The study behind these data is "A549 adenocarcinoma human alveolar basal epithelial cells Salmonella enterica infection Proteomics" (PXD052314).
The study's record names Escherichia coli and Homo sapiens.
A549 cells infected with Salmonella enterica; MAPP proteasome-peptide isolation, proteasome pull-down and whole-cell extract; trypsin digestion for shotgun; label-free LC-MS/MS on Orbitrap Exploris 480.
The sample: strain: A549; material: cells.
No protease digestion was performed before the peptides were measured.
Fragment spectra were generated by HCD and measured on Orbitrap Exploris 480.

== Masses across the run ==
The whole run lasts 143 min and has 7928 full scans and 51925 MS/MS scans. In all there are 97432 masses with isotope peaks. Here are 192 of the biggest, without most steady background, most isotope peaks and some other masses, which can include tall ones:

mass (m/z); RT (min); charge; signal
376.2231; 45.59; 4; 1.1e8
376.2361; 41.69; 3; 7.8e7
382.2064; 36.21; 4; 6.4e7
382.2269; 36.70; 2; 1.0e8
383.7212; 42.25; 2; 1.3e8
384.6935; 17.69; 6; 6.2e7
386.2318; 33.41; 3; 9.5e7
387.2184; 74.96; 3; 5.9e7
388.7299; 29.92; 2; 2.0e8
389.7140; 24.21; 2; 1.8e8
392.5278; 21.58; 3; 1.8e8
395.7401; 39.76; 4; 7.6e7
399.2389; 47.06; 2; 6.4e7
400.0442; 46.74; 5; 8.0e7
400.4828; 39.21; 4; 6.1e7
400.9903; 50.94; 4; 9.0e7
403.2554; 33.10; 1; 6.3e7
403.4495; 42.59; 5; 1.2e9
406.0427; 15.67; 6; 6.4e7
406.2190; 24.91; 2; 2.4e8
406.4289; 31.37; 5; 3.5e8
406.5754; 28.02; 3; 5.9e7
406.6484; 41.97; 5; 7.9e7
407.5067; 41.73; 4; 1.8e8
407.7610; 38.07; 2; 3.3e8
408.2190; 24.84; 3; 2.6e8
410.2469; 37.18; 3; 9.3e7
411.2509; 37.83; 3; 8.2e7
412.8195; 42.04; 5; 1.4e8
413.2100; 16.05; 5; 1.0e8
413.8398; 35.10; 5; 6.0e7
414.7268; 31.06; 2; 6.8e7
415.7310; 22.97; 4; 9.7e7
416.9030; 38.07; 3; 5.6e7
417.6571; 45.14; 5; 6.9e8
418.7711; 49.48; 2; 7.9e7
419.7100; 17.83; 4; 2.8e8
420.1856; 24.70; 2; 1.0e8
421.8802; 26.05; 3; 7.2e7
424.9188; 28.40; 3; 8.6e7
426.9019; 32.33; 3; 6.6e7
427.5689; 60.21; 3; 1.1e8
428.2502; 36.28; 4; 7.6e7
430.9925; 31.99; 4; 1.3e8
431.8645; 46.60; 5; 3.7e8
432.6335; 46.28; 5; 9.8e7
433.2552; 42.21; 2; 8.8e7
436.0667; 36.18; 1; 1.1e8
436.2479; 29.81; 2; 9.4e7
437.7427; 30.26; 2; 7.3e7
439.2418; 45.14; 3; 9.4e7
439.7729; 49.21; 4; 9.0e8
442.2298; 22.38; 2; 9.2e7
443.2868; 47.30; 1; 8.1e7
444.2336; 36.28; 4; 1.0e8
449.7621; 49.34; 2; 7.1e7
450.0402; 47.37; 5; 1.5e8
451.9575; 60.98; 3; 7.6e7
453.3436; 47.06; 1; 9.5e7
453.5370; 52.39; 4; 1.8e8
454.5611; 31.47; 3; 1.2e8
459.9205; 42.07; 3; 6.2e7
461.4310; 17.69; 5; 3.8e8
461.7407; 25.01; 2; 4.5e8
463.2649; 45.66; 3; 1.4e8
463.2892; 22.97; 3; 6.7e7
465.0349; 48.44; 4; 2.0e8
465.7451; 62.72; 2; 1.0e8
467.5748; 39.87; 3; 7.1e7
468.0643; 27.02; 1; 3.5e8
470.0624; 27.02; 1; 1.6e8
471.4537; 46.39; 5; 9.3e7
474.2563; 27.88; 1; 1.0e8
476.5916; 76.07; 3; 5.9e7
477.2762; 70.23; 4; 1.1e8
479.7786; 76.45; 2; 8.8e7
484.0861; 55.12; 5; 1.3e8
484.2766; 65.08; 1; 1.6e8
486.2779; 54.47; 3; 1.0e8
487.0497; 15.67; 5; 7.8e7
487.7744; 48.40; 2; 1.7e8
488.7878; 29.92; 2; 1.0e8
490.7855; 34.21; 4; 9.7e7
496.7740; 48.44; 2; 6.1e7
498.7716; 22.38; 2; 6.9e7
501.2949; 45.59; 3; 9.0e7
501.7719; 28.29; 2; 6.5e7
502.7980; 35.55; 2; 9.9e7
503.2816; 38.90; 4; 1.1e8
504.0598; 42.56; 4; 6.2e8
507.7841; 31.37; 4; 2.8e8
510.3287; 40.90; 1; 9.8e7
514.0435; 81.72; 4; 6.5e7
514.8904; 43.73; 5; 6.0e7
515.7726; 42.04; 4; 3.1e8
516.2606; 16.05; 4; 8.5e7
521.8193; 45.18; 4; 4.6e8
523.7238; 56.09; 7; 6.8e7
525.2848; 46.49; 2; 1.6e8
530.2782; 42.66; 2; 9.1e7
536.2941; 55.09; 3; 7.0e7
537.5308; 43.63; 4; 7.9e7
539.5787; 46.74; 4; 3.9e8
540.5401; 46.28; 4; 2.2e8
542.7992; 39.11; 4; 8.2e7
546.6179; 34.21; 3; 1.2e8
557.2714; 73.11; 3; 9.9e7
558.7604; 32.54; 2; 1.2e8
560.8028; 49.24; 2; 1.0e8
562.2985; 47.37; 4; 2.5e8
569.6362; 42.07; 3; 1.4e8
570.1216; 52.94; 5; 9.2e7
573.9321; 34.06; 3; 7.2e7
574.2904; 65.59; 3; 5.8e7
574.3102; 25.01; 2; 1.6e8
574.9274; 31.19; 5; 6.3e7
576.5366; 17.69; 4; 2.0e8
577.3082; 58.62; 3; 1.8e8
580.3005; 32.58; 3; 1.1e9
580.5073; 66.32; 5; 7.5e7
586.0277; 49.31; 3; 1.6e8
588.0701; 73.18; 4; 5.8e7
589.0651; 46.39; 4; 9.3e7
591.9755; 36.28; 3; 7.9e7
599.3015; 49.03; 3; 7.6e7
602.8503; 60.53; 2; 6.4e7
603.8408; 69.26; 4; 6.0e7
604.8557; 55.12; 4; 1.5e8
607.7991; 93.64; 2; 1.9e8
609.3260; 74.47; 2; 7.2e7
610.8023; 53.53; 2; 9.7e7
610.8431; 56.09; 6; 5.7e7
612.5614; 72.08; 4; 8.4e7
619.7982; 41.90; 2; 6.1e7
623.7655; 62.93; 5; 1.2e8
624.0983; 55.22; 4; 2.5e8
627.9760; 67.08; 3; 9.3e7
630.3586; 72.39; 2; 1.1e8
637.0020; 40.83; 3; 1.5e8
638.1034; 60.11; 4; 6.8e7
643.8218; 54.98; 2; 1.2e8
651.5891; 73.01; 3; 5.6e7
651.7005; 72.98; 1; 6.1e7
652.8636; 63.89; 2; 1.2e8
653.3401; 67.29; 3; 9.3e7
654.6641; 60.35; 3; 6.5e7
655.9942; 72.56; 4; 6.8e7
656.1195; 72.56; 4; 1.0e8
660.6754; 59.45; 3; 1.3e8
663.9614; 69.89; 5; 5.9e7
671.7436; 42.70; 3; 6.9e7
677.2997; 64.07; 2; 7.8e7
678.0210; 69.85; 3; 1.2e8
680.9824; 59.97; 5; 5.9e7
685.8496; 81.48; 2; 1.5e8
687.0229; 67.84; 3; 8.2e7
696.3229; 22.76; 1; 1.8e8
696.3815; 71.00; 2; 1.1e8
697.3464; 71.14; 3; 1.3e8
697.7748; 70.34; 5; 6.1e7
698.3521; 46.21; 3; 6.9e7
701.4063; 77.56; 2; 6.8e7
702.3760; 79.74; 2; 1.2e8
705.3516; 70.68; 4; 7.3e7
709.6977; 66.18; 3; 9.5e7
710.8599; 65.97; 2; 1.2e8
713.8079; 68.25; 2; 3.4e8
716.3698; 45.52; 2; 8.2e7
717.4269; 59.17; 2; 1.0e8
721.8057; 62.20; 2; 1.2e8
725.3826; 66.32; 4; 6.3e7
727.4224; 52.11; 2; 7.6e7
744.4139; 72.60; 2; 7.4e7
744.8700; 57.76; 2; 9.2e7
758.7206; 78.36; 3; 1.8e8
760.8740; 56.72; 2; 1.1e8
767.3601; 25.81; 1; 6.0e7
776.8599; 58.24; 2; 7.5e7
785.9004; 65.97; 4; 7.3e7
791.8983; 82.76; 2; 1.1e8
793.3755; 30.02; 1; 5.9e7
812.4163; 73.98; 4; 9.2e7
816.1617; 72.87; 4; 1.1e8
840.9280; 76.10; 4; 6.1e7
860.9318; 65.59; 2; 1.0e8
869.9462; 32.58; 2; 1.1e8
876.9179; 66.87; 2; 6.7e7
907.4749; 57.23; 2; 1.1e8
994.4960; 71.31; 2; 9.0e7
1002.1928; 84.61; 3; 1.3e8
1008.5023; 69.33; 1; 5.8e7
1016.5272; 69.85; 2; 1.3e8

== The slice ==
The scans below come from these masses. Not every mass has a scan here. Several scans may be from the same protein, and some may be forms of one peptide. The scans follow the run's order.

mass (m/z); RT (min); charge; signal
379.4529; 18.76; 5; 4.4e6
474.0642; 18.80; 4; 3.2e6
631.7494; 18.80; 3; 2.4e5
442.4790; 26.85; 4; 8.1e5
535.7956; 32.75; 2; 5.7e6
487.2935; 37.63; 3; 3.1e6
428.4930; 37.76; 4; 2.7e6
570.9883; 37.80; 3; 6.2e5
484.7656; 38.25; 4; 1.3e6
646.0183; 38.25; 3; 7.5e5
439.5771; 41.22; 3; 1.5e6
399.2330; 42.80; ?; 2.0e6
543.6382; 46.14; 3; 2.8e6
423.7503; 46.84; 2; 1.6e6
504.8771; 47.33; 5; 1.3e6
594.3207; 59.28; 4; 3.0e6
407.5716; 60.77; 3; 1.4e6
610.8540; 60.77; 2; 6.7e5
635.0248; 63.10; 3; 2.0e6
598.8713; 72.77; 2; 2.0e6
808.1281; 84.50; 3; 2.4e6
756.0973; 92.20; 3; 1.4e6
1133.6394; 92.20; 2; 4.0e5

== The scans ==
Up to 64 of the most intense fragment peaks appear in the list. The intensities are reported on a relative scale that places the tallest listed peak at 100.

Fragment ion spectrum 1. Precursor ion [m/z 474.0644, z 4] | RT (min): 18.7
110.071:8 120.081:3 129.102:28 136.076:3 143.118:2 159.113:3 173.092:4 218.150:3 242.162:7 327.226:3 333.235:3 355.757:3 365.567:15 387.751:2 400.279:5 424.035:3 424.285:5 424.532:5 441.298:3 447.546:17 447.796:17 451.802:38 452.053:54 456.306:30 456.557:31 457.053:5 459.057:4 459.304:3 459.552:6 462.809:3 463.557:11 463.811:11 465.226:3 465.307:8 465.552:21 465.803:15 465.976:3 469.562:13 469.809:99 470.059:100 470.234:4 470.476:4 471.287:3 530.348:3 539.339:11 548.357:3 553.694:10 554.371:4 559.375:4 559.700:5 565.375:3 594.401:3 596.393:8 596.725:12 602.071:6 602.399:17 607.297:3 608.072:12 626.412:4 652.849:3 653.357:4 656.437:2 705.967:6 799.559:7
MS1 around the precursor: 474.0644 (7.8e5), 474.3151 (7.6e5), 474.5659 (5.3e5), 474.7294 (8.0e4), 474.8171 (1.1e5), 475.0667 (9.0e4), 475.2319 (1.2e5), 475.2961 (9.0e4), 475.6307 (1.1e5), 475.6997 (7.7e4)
Matched peaks: [(218.150, "y2"), (799.559, "y7"), (400.279, "y7²⁺"), (656.437, "y11²⁺"), (705.967, "y12²⁺"), (608.072, "y15³⁺"), (456.306, "y15⁴⁺"), (242.162, "b4²⁺"), (327.226, "b8³⁺"), (365.567, "b9³⁺"), (559.375, "b14³⁺"), (602.071, "b15³⁺"), (465.307, "b4-H2O"), (539.339, "b9-NH3²⁺"), (143.118, "a2"), (469.562, "prec-H2O⁴⁺"), (469.809, "prec-NH3⁴⁺"), (456.557, "y15⁴⁺ isotope"), (470.059, "prec-NH3⁴⁺ isotope")]
Candidates, best first:
- AVRRVLKRDLKRIAKA: 90%
From: T-complex protein 1 subunit alpha (TCP1, P17987)

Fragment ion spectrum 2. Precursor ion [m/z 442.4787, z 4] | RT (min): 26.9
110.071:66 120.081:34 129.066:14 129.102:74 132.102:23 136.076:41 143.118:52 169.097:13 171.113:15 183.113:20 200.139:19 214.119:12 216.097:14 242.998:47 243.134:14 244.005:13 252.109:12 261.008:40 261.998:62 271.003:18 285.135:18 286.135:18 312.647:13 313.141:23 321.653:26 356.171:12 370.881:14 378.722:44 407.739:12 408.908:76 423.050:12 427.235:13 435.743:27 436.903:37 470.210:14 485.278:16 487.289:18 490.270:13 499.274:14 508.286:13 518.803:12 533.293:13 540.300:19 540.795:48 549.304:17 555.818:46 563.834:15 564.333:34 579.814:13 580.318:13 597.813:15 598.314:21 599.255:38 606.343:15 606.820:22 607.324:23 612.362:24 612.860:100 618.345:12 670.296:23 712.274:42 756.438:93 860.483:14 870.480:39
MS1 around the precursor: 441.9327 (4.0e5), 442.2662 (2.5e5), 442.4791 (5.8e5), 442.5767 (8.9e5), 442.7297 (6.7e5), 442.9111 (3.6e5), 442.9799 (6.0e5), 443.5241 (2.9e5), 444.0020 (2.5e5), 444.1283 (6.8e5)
Matched peaks: [(132.102, "y1"), (756.438, "y6"), (378.722, "y6²⁺"), (870.480, "y7"), (435.743, "y7²⁺"), (485.278, "y8²⁺"), (549.304, "y9²⁺"), (356.171, "b3"), (470.210, "b4"), (599.255, "b5"), (670.296, "b6"), (427.235, "y7-NH3²⁺"), (540.300, "y9-H2O²⁺"), (540.795, "y9-NH3²⁺"), (110.071, "Imm-H"), (120.081, "Imm-F")]
Candidates, best first:
- AFHNEAQVNPERKNL: 99%
From: T-complex protein 1 subunit alpha (TCP1, P17987)

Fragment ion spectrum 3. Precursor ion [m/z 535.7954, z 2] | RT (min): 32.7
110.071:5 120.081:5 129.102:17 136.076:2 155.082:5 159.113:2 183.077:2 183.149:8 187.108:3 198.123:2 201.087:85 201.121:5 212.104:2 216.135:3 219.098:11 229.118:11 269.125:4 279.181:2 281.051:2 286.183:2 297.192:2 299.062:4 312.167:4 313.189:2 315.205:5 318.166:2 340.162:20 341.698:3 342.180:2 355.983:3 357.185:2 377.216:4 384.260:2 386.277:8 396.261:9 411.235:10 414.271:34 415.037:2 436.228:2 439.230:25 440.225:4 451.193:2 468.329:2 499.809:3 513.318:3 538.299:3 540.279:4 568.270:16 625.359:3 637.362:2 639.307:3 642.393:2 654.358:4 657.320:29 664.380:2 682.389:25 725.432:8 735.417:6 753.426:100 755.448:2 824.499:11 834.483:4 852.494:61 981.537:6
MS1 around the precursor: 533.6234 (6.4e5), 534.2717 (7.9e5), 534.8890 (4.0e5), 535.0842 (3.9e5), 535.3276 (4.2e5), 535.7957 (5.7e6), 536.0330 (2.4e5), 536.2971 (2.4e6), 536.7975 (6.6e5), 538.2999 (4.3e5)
Matched peaks: [(219.098, "y2"), (318.166, "y3"), (657.320, "y8"), (216.135, "b2"), (315.205, "b3"), (414.271, "b4"), (313.189, "b7²⁺"), (682.389, "b8"), (341.698, "b8²⁺"), (753.426, "b9"), (377.216, "b9²⁺"), (852.494, "b10"), (981.537, "b11"), (201.087, "y2-H2O"), (639.307, "y8-H2O"), (198.123, "b2-H2O"), (297.192, "b3-H2O"), (396.261, "b4-H2O"), (664.380, "b8-H2O"), (735.417, "b9-H2O"), (834.483, "b10-H2O"), (386.277, "a4"), (725.432, "a9"), (824.499, "a10"), (155.082, "internal PG"), (159.113, "internal SV-CO"), (187.108, "internal SV"), (212.104, "internal PGG"), (229.118, "internal VE"), (269.125, "internal PGGG"), (340.162, "internal PGGGA"), (439.230, "internal PGGGAV")]
Candidates, best first:
- KSVVPGGGAVEA: 99%
From: T-complex protein 1 subunit alpha (TCP1, P17987)

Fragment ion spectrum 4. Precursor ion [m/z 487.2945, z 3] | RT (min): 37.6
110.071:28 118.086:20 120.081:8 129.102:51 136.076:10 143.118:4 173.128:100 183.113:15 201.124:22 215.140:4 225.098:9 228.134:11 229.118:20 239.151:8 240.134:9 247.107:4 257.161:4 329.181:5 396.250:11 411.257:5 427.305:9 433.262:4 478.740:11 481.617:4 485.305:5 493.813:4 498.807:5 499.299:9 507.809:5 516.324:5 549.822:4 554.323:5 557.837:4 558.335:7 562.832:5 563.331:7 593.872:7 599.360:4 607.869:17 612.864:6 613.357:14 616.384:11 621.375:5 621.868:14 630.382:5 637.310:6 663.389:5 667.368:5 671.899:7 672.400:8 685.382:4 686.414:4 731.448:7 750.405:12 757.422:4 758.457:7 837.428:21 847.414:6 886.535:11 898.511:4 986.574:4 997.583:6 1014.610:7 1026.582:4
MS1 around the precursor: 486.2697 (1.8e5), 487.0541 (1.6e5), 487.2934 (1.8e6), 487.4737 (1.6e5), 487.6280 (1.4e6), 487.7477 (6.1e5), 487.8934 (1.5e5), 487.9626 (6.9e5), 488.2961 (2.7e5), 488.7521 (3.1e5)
Matched peaks: [(118.086, "y1"), (630.382, "y11²⁺"), (201.124, "b2"), (329.181, "b3"), (686.414, "b6"), (607.869, "b11²⁺"), (671.899, "b12²⁺"), (228.134, "y2-H2O"), (229.118, "y2-NH3"), (757.422, "y7-NH3"), (986.574, "y9-NH3"), (557.837, "y10-NH3²⁺"), (621.375, "y11-H2O²⁺"), (621.868, "y11-NH3²⁺"), (183.113, "b2-H2O"), (549.822, "b10-NH3²⁺"), (599.360, "b11-NH3²⁺"), (663.389, "b12-NH3²⁺"), (173.128, "a2"), (481.617, "prec-NH3³⁺"), (257.161, "internal QK"), (672.400, "b12²⁺ isotope")]
Candidates, best first:
- SLQKTKMKLGVQV: 99%
From: T-complex protein 1 subunit alpha (TCP1, P17987)

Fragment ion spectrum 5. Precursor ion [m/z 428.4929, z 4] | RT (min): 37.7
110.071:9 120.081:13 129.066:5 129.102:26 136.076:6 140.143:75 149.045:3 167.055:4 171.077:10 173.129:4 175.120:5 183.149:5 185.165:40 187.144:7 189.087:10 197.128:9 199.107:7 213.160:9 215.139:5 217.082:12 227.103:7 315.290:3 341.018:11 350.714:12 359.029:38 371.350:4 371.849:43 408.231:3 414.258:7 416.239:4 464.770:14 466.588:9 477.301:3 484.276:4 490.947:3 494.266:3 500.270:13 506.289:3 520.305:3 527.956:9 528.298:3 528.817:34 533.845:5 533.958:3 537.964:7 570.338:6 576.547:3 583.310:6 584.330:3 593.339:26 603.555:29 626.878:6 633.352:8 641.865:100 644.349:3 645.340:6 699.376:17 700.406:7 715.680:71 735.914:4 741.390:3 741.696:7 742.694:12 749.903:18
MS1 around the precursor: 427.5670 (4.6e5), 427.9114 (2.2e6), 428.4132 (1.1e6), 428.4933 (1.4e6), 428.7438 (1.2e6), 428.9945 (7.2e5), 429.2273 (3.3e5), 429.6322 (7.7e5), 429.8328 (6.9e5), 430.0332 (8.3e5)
Matched peaks: [(175.120, "y1"), (350.714, "y5²⁺"), (408.231, "y6²⁺"), (464.770, "y7²⁺"), (528.817, "y8²⁺"), (593.339, "y9²⁺"), (641.865, "y10²⁺"), (699.376, "y11²⁺"), (466.588, "y11³⁺"), (749.903, "y12²⁺"), (500.270, "y12³⁺"), (537.964, "y13³⁺"), (213.160, "b2"), (520.305, "y8-NH3²⁺"), (584.330, "y9-H2O²⁺"), (633.352, "y10-NH3²⁺"), (741.390, "y12-NH3²⁺"), (185.165, "a2"), (583.310, "internal PEKLD")]
Candidates, best first:
- VITDPEKLDQIRQR: 99%
From: T-complex protein 1 subunit alpha (TCP1, P17987)

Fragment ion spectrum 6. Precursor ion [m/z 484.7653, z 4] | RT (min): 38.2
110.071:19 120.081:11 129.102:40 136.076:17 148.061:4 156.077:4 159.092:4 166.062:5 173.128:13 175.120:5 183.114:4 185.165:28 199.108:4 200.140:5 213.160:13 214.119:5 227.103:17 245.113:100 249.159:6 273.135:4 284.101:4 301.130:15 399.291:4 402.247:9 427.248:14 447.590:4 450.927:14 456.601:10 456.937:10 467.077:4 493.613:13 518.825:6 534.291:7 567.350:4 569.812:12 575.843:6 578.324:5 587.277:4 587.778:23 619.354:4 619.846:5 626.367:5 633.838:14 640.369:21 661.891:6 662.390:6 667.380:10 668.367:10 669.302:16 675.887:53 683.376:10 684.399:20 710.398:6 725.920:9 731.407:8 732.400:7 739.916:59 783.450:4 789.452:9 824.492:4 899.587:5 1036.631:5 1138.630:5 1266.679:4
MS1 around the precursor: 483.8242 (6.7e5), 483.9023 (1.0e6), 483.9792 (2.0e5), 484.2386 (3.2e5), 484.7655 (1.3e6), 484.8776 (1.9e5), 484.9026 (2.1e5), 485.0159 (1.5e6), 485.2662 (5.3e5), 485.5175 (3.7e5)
Matched peaks: [(148.061, "y1"), (245.113, "y2"), (213.160, "b2"), (899.587, "b8"), (518.825, "b9²⁺"), (575.843, "b10²⁺"), (640.369, "b11²⁺"), (427.248, "b11³⁺"), (675.887, "b12²⁺"), (450.927, "b12³⁺"), (739.916, "b13²⁺"), (493.613, "b13³⁺"), (789.452, "b14²⁺"), (227.103, "y2-H2O"), (667.380, "b12-NH3²⁺"), (731.407, "b13-NH3²⁺"), (185.165, "a2"), (200.140, "internal AK"), (214.119, "internal VN"), (110.071, "Imm-H"), (120.081, "Imm-F")]
Candidates, best first:
- LVAKLRAFHNEAQVNPE: 99%
From: T-complex protein 1 subunit alpha (TCP1, P17987)

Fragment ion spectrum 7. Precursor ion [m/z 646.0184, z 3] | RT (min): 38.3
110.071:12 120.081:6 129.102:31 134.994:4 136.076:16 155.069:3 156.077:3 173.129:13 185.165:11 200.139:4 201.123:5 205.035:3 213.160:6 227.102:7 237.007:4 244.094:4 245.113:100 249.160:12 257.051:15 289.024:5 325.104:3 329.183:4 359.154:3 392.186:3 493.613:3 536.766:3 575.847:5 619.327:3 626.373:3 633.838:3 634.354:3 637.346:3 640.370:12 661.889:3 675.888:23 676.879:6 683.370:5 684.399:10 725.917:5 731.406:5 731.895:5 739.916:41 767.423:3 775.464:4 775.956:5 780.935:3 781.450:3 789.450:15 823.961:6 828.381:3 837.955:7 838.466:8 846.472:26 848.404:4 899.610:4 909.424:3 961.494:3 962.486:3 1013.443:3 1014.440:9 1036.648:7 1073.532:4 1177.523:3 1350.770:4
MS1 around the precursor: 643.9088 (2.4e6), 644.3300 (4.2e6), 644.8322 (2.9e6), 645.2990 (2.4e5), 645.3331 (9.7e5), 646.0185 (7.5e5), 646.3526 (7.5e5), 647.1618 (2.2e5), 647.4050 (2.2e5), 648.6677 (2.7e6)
The same neutral mass as scan 6, in a different charge state and at about the same time. The peaks in common include scan 6's b2, b10²⁺, b11²⁺, b12²⁺, b13²⁺, b14²⁺ and y2.
Matched peaks: [(245.113, "y2"), (359.154, "y3"), (213.160, "b2"), (1036.648, "b9"), (575.847, "b10²⁺"), (640.370, "b11²⁺"), (1350.770, "b12"), (675.888, "b12²⁺"), (739.916, "b13²⁺"), (789.450, "b14²⁺"), (846.472, "b15²⁺"), (227.102, "y2-H2O"), (731.406, "b13-NH3²⁺"), (780.935, "b14-NH3²⁺"), (837.955, "b15-NH3²⁺"), (185.165, "a2"), (200.139, "internal AK"), (244.094, "internal NE"), (110.071, "Imm-H"), (120.081, "Imm-F")]
Candidates, best first:
- LVAKLRAFHNEAQVNPE: 99%
From: T-complex protein 1 subunit alpha (TCP1, P17987)

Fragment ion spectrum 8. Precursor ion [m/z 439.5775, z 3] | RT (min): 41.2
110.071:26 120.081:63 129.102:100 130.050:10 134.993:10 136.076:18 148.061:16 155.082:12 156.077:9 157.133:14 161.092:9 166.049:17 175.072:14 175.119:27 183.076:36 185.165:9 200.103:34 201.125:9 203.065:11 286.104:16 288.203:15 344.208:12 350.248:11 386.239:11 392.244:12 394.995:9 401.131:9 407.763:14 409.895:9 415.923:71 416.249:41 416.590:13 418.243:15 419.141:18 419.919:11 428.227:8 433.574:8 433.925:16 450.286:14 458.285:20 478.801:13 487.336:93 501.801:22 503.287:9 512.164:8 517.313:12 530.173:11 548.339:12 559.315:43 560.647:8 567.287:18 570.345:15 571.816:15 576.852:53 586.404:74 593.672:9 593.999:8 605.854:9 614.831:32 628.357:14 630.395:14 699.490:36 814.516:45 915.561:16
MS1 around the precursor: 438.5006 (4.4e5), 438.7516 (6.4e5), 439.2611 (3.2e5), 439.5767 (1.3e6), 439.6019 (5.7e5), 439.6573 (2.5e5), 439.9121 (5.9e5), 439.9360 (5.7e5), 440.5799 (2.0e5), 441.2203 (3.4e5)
Matched peaks: [(175.119, "y1"), (288.203, "y2"), (487.336, "y4"), (586.404, "y5"), (699.490, "y6"), (350.248, "y6²⁺"), (814.516, "y7"), (407.763, "y7²⁺"), (915.561, "y8"), (458.285, "y8²⁺"), (501.801, "y9²⁺"), (559.315, "y10²⁺"), (200.103, "b2"), (614.831, "y11-NH3²⁺"), (183.076, "b2-NH3"), (433.574, "prec-H2O³⁺"), (419.141, "internal DSTD")]
Candidates, best first:
- AQDSTDLVAKLR: 99%
From: T-complex protein 1 subunit alpha (TCP1, P17987)

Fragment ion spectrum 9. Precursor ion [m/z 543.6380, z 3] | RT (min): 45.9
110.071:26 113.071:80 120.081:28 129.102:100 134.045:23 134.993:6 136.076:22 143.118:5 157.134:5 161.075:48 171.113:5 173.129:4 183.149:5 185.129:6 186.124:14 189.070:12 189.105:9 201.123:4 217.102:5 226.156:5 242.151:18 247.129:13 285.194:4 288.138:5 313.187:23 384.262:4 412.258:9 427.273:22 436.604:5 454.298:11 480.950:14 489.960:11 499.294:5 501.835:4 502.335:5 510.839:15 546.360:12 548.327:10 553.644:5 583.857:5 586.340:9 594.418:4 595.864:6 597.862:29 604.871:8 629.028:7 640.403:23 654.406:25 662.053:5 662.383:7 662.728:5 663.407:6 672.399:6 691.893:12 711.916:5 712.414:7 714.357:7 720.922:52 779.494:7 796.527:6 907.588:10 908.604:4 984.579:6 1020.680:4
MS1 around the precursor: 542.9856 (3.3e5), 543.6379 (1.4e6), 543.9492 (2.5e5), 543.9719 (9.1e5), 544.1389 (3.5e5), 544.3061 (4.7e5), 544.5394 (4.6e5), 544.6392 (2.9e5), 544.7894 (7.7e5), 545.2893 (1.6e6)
Matched peaks: [(134.045, "y1"), (247.129, "y2"), (672.399, "y12²⁺"), (720.922, "y13²⁺"), (480.950, "y13³⁺"), (189.070, "b2"), (548.327, "b10²⁺"), (604.871, "b11²⁺"), (691.893, "b13²⁺"), (711.916, "y13-H2O²⁺"), (712.414, "y13-NH3²⁺"), (595.864, "b11-H2O²⁺"), (161.075, "a2"), (288.138, "internal IAC"), (384.262, "internal AKIA")]
Candidates, best first:
- GMPKRIVNAKIACLD: 90%
From: T-complex protein 1 subunit alpha (TCP1, P17987)

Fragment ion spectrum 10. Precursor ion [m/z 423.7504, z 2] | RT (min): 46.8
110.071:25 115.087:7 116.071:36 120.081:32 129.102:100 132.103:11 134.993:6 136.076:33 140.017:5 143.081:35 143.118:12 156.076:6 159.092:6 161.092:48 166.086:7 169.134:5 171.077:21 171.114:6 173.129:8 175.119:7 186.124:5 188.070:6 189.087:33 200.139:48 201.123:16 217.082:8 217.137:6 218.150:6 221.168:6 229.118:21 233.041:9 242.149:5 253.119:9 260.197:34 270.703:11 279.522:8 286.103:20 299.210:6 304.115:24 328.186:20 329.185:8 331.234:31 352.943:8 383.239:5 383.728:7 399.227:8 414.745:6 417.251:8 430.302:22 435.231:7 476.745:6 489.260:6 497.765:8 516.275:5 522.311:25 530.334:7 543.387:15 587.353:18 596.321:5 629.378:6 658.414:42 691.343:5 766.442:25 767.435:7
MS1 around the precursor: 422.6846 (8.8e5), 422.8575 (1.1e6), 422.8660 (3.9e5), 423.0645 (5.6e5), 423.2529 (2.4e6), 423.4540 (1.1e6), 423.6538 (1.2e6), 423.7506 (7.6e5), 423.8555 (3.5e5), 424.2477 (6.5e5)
Matched peaks: [(132.103, "y1"), (260.197, "y2"), (331.234, "y3"), (430.302, "y4"), (543.387, "y5"), (658.414, "y6"), (189.087, "b2"), (304.115, "b3"), (171.077, "b2-H2O"), (286.103, "b3-H2O"), (161.092, "a2"), (414.745, "prec-H2O²⁺"), (299.210, "internal VAK"), (328.186, "internal DLV"), (399.227, "internal DLVA")]
Candidates, best first:
- STDLVAKL: 98%
From: T-complex protein 1 subunit alpha (TCP1, P17987)

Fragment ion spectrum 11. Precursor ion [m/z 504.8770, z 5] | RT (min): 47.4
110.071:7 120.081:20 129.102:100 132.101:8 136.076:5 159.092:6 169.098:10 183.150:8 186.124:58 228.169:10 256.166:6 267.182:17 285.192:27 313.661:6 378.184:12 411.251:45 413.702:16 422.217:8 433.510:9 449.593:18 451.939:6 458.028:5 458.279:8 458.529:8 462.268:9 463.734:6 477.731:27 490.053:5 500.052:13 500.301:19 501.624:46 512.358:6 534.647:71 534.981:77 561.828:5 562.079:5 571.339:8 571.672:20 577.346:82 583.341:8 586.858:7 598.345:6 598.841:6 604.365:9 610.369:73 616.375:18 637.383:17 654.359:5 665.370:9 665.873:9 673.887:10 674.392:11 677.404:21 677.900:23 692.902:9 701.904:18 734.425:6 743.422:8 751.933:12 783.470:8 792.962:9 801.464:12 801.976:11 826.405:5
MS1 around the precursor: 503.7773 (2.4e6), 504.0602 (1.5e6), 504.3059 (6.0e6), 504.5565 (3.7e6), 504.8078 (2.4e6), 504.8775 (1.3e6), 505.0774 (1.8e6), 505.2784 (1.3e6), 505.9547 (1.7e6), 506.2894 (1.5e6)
Matched peaks: [(132.101, "y1"), (616.375, "y5"), (677.404, "y11²⁺"), (451.939, "y11³⁺"), (734.425, "y12²⁺"), (313.661, "b5²⁺"), (378.184, "b6²⁺"), (826.405, "b7"), (413.702, "b7²⁺"), (477.731, "b8²⁺"), (422.217, "b11³⁺"), (110.071, "Imm-H"), (120.081, "Imm-F"), (159.092, "Imm-W"), (677.900, "y11²⁺ isotope")]
Candidates, best first:
- RAFHNEAQVNPERKNLKWIGL: 90%
From: T-complex protein 1 subunit alpha (TCP1, P17987)

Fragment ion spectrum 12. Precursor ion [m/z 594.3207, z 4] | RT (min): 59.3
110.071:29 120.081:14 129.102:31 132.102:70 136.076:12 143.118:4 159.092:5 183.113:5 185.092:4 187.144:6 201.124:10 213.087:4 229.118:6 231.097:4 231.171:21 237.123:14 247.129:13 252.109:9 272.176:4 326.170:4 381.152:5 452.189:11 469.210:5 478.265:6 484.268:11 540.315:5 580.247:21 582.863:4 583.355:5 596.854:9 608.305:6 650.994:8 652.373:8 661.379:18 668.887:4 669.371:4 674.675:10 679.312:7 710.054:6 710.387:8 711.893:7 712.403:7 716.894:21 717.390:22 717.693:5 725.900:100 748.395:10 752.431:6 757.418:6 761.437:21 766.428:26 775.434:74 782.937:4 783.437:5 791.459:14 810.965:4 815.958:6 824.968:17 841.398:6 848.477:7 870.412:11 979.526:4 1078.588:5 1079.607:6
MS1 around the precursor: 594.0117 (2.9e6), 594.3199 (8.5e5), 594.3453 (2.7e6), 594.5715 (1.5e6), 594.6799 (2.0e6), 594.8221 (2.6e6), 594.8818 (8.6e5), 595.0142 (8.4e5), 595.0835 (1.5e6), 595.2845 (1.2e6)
Matched peaks: [(132.102, "y1"), (247.129, "y2"), (791.459, "y13²⁺"), (848.477, "y14²⁺"), (252.109, "b2"), (381.152, "b3"), (452.189, "b4"), (580.247, "b5"), (679.312, "b6"), (979.526, "b16²⁺"), (710.054, "b18³⁺"), (748.395, "b19³⁺"), (229.118, "y2-H2O"), (110.071, "Imm-H"), (159.092, "Imm-W"), (710.387, "b18³⁺ isotope")]
Candidates, best first:
- HNEAQVNPERKNLKWIGLDL: 90%
From: T-complex protein 1 subunit alpha (TCP1, P17987)

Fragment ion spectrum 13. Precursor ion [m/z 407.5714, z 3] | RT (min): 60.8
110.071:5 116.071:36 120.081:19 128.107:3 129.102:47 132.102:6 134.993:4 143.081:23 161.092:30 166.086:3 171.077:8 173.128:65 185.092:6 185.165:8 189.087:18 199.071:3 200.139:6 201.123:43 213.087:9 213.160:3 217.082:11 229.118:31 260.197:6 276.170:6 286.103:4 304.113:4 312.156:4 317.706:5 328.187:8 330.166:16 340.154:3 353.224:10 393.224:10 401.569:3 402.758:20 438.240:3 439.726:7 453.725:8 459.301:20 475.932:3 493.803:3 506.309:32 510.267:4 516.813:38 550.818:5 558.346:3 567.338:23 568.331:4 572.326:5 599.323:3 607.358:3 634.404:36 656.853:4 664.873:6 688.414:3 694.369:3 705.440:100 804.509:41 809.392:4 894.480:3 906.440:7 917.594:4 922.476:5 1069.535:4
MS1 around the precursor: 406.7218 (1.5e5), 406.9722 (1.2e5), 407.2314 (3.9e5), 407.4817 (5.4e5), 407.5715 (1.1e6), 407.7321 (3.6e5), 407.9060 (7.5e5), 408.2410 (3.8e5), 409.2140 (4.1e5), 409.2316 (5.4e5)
Against scan 10, this peptide measures about 374.21 Da heavier. Recurring here: that scan's b2 and b3. Moved by the same mass: scan 10's y1 to 506.309 (y4 here), y2 to 634.404 (y5 here), y3 to 705.440 (y6 here), y4 to 804.509 (y7 here), y5 to 917.594 (y8 here).
Matched peaks: [(166.086, "y1"), (393.224, "y3"), (506.309, "y4"), (634.404, "y5"), (317.706, "y5²⁺"), (705.440, "y6"), (353.224, "y6²⁺"), (804.509, "y7"), (402.758, "y7²⁺"), (917.594, "y8"), (459.301, "y8²⁺"), (516.813, "y9²⁺"), (567.338, "y10²⁺"), (189.087, "b2"), (304.113, "b3"), (688.414, "y6-NH3"), (171.077, "b2-H2O"), (286.103, "b3-H2O"), (161.092, "a2"), (401.569, "prec-H2O³⁺"), (185.165, "internal LV-CO"), (199.071, "internal TD-H2O"), (200.139, "internal AK"), (201.123, "internal DL-CO"), (213.160, "internal LV"), (217.082, "internal TD"), (229.118, "internal DL"), (312.156, "internal TDL-H2O"), (328.187, "internal DLV"), (330.166, "internal TDL"), (120.081, "Imm-F")]
Candidates, best first:
- STDLVAKLRAF: 99%
From: T-complex protein 1 subunit alpha (TCP1, P17987)

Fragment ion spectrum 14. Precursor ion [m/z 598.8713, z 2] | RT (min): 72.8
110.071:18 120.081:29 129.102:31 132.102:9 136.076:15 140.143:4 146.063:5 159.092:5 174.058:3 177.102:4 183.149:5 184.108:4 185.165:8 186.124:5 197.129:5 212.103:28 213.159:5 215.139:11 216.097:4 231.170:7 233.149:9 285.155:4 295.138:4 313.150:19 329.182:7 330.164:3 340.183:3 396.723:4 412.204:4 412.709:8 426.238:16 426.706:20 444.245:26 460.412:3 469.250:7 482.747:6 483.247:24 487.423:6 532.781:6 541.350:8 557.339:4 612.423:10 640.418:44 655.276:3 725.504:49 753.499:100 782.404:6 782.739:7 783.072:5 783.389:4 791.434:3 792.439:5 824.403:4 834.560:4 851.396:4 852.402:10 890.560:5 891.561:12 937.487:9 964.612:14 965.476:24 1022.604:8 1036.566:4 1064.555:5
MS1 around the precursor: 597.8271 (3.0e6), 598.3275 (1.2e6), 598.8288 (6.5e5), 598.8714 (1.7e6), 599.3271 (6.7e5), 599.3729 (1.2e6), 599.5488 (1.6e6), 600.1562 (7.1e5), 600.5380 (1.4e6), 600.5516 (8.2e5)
Matched peaks: [(132.102, "y1"), (233.149, "y2"), (444.245, "y4"), (557.339, "y5"), (541.350, "b5"), (640.418, "b6"), (753.499, "b7"), (964.612, "b9"), (215.139, "y2-H2O"), (329.182, "y3-H2O"), (330.164, "y3-NH3"), (426.238, "y4-H2O"), (612.423, "a6"), (725.504, "a7"), (313.150, "internal PNT")]
Candidates, best first:
- ARSLLVIPNTL: 99%
From: T-complex protein 1 subunit alpha (TCP1, P17987)

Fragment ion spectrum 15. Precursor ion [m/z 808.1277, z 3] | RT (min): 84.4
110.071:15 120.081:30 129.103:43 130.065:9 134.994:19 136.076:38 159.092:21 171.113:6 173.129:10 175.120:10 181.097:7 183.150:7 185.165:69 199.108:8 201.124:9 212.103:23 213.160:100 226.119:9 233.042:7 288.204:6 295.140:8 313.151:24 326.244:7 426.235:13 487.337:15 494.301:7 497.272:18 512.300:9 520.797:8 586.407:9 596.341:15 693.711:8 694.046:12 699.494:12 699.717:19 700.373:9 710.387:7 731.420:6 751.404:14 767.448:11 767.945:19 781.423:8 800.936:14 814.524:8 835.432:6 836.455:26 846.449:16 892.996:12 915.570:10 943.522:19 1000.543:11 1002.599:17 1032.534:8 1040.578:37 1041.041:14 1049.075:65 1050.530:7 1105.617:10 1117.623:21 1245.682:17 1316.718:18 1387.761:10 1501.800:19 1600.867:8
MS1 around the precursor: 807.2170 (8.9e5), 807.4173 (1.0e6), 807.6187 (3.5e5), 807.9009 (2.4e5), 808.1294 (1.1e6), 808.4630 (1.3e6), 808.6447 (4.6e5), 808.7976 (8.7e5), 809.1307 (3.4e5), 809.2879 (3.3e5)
Compared with scan 8, the neutral mass is about 1105.65 Da heavier. Shared peaks include scan 8's y1, y2, y4, y5, y6, y7 and y8.
Matched peaks: [(175.120, "y1"), (288.204, "y2"), (487.337, "y4"), (586.407, "y5"), (699.494, "y6"), (814.524, "y7"), (915.570, "y8"), (1002.599, "y9"), (1117.623, "y10"), (1245.682, "y11"), (1316.718, "y12"), (1387.761, "y13"), (1501.800, "y14"), (751.404, "y14²⁺"), (1600.867, "y15"), (800.936, "y15²⁺"), (836.455, "y16²⁺"), (892.996, "y17²⁺"), (943.522, "y18²⁺"), (1000.543, "y19²⁺"), (1049.075, "y20²⁺"), (699.717, "y20³⁺"), (1105.617, "y21²⁺"), (213.160, "b2"), (326.244, "b3"), (185.165, "a2"), (171.113, "internal AV"), (212.103, "internal PN"), (295.140, "internal PNT-H2O"), (313.151, "internal PNT"), (426.235, "internal IPNT"), (497.272, "internal PNTLA"), (596.341, "internal PNTLAV")]
Candidates, best first:
- LVIPNTLAVNAAQDSTDLVAKLR: 99%
From: T-complex protein 1 subunit alpha (TCP1, P17987)

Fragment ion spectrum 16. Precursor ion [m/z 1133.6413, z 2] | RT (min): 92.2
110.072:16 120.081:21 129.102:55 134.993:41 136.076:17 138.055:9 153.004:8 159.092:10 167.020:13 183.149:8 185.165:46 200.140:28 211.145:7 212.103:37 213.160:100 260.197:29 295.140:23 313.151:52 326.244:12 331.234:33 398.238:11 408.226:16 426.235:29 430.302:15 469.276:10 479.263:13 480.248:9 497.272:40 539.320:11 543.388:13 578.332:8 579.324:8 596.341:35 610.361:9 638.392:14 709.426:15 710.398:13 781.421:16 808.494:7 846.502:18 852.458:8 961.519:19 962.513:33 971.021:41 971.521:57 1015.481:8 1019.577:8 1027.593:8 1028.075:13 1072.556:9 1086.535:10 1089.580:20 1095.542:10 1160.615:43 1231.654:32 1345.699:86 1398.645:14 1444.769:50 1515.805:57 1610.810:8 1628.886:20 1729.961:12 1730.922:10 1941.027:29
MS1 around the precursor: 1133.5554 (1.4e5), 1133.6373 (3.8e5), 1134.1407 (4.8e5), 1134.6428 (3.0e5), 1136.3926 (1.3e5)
Relative to scan 15, the neutral mass is about 156.09 Da lighter. The peaks in common include that scan's b2 and b3. Moved by the same mass: scan 15's y4 to 331.234 (y3 here), y6 to 543.388 (y5 here), y9 to 846.502 (y8 here), y10 to 961.519 (y9 here), y11 to 1089.580 (y10 here).
Matched peaks: [(260.197, "y2"), (331.234, "y3"), (430.302, "y4"), (543.388, "y5"), (846.502, "y8"), (961.519, "y9"), (1089.580, "y10"), (1160.615, "y11"), (1231.654, "y12"), (1345.699, "y13"), (1444.769, "y14"), (1515.805, "y15"), (1628.886, "y16"), (1941.027, "y19"), (971.021, "y19²⁺"), (213.160, "b2"), (326.244, "b3"), (638.392, "b6"), (1072.556, "y10-NH3"), (962.513, "y19-NH3²⁺"), (185.165, "a2"), (183.149, "internal IP-CO"), (200.140, "internal AK"), (211.145, "internal IP"), (212.103, "internal PN"), (295.140, "internal PNT-H2O"), (313.151, "internal PNT"), (398.238, "internal LAVN"), (426.235, "internal IPNT"), (497.272, "internal PNTLA"), (596.341, "internal PNTLAV"), (971.521, "y19²⁺ isotope")]
Candidates, best first:
- LVIPNTLAVNAAQDSTDLVAKL: 99%
From: T-complex protein 1 subunit alpha (TCP1, P17987)

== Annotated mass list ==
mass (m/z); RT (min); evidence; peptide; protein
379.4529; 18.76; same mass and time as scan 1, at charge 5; AVRRVLKRDLKRIAKA; TCP1
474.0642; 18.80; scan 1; AVRRVLKRDLKRIAKA; TCP1
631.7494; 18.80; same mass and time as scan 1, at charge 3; AVRRVLKRDLKRIAKA; TCP1
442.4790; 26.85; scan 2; AFHNEAQVNPERKNL; TCP1
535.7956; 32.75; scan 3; KSVVPGGGAVEA; TCP1
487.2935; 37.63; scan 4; SLQKTKMKLGVQV; TCP1
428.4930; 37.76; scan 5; VITDPEKLDQIRQR; TCP1
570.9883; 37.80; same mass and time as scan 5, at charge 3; VITDPEKLDQIRQR; TCP1
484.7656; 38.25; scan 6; LVAKLRAFHNEAQVNPE; TCP1
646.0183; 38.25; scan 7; LVAKLRAFHNEAQVNPE; TCP1
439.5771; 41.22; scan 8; AQDSTDLVAKLR; TCP1
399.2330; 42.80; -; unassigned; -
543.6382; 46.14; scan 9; GMPKRIVNAKIACLD; TCP1
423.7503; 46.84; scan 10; STDLVAKL; TCP1
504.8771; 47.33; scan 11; RAFHNEAQVNPERKNLKWIGL; TCP1
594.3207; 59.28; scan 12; HNEAQVNPERKNLKWIGLDL; TCP1
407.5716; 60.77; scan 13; STDLVAKLRAF; TCP1
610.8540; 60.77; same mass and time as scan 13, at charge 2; STDLVAKLRAF; TCP1
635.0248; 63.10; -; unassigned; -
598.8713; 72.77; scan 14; ARSLLVIPNTL; TCP1
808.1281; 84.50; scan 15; LVIPNTLAVNAAQDSTDLVAKLR; TCP1
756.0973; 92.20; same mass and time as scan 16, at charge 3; LVIPNTLAVNAAQDSTDLVAKL; TCP1
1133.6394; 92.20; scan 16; LVIPNTLAVNAAQDSTDLVAKL; TCP1

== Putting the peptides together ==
- Scans 1, 2, 3, 4, 5, 6, 7, 8, 9, 10, 11, 12, 13, 14, 15 and 16: 15 peptides of T-complex protein 1 subunit alpha (TCP1, P17987). These scans cover residues 224-238, 240-266, 307-322, 406-417 and 442-490 of its 556 residues.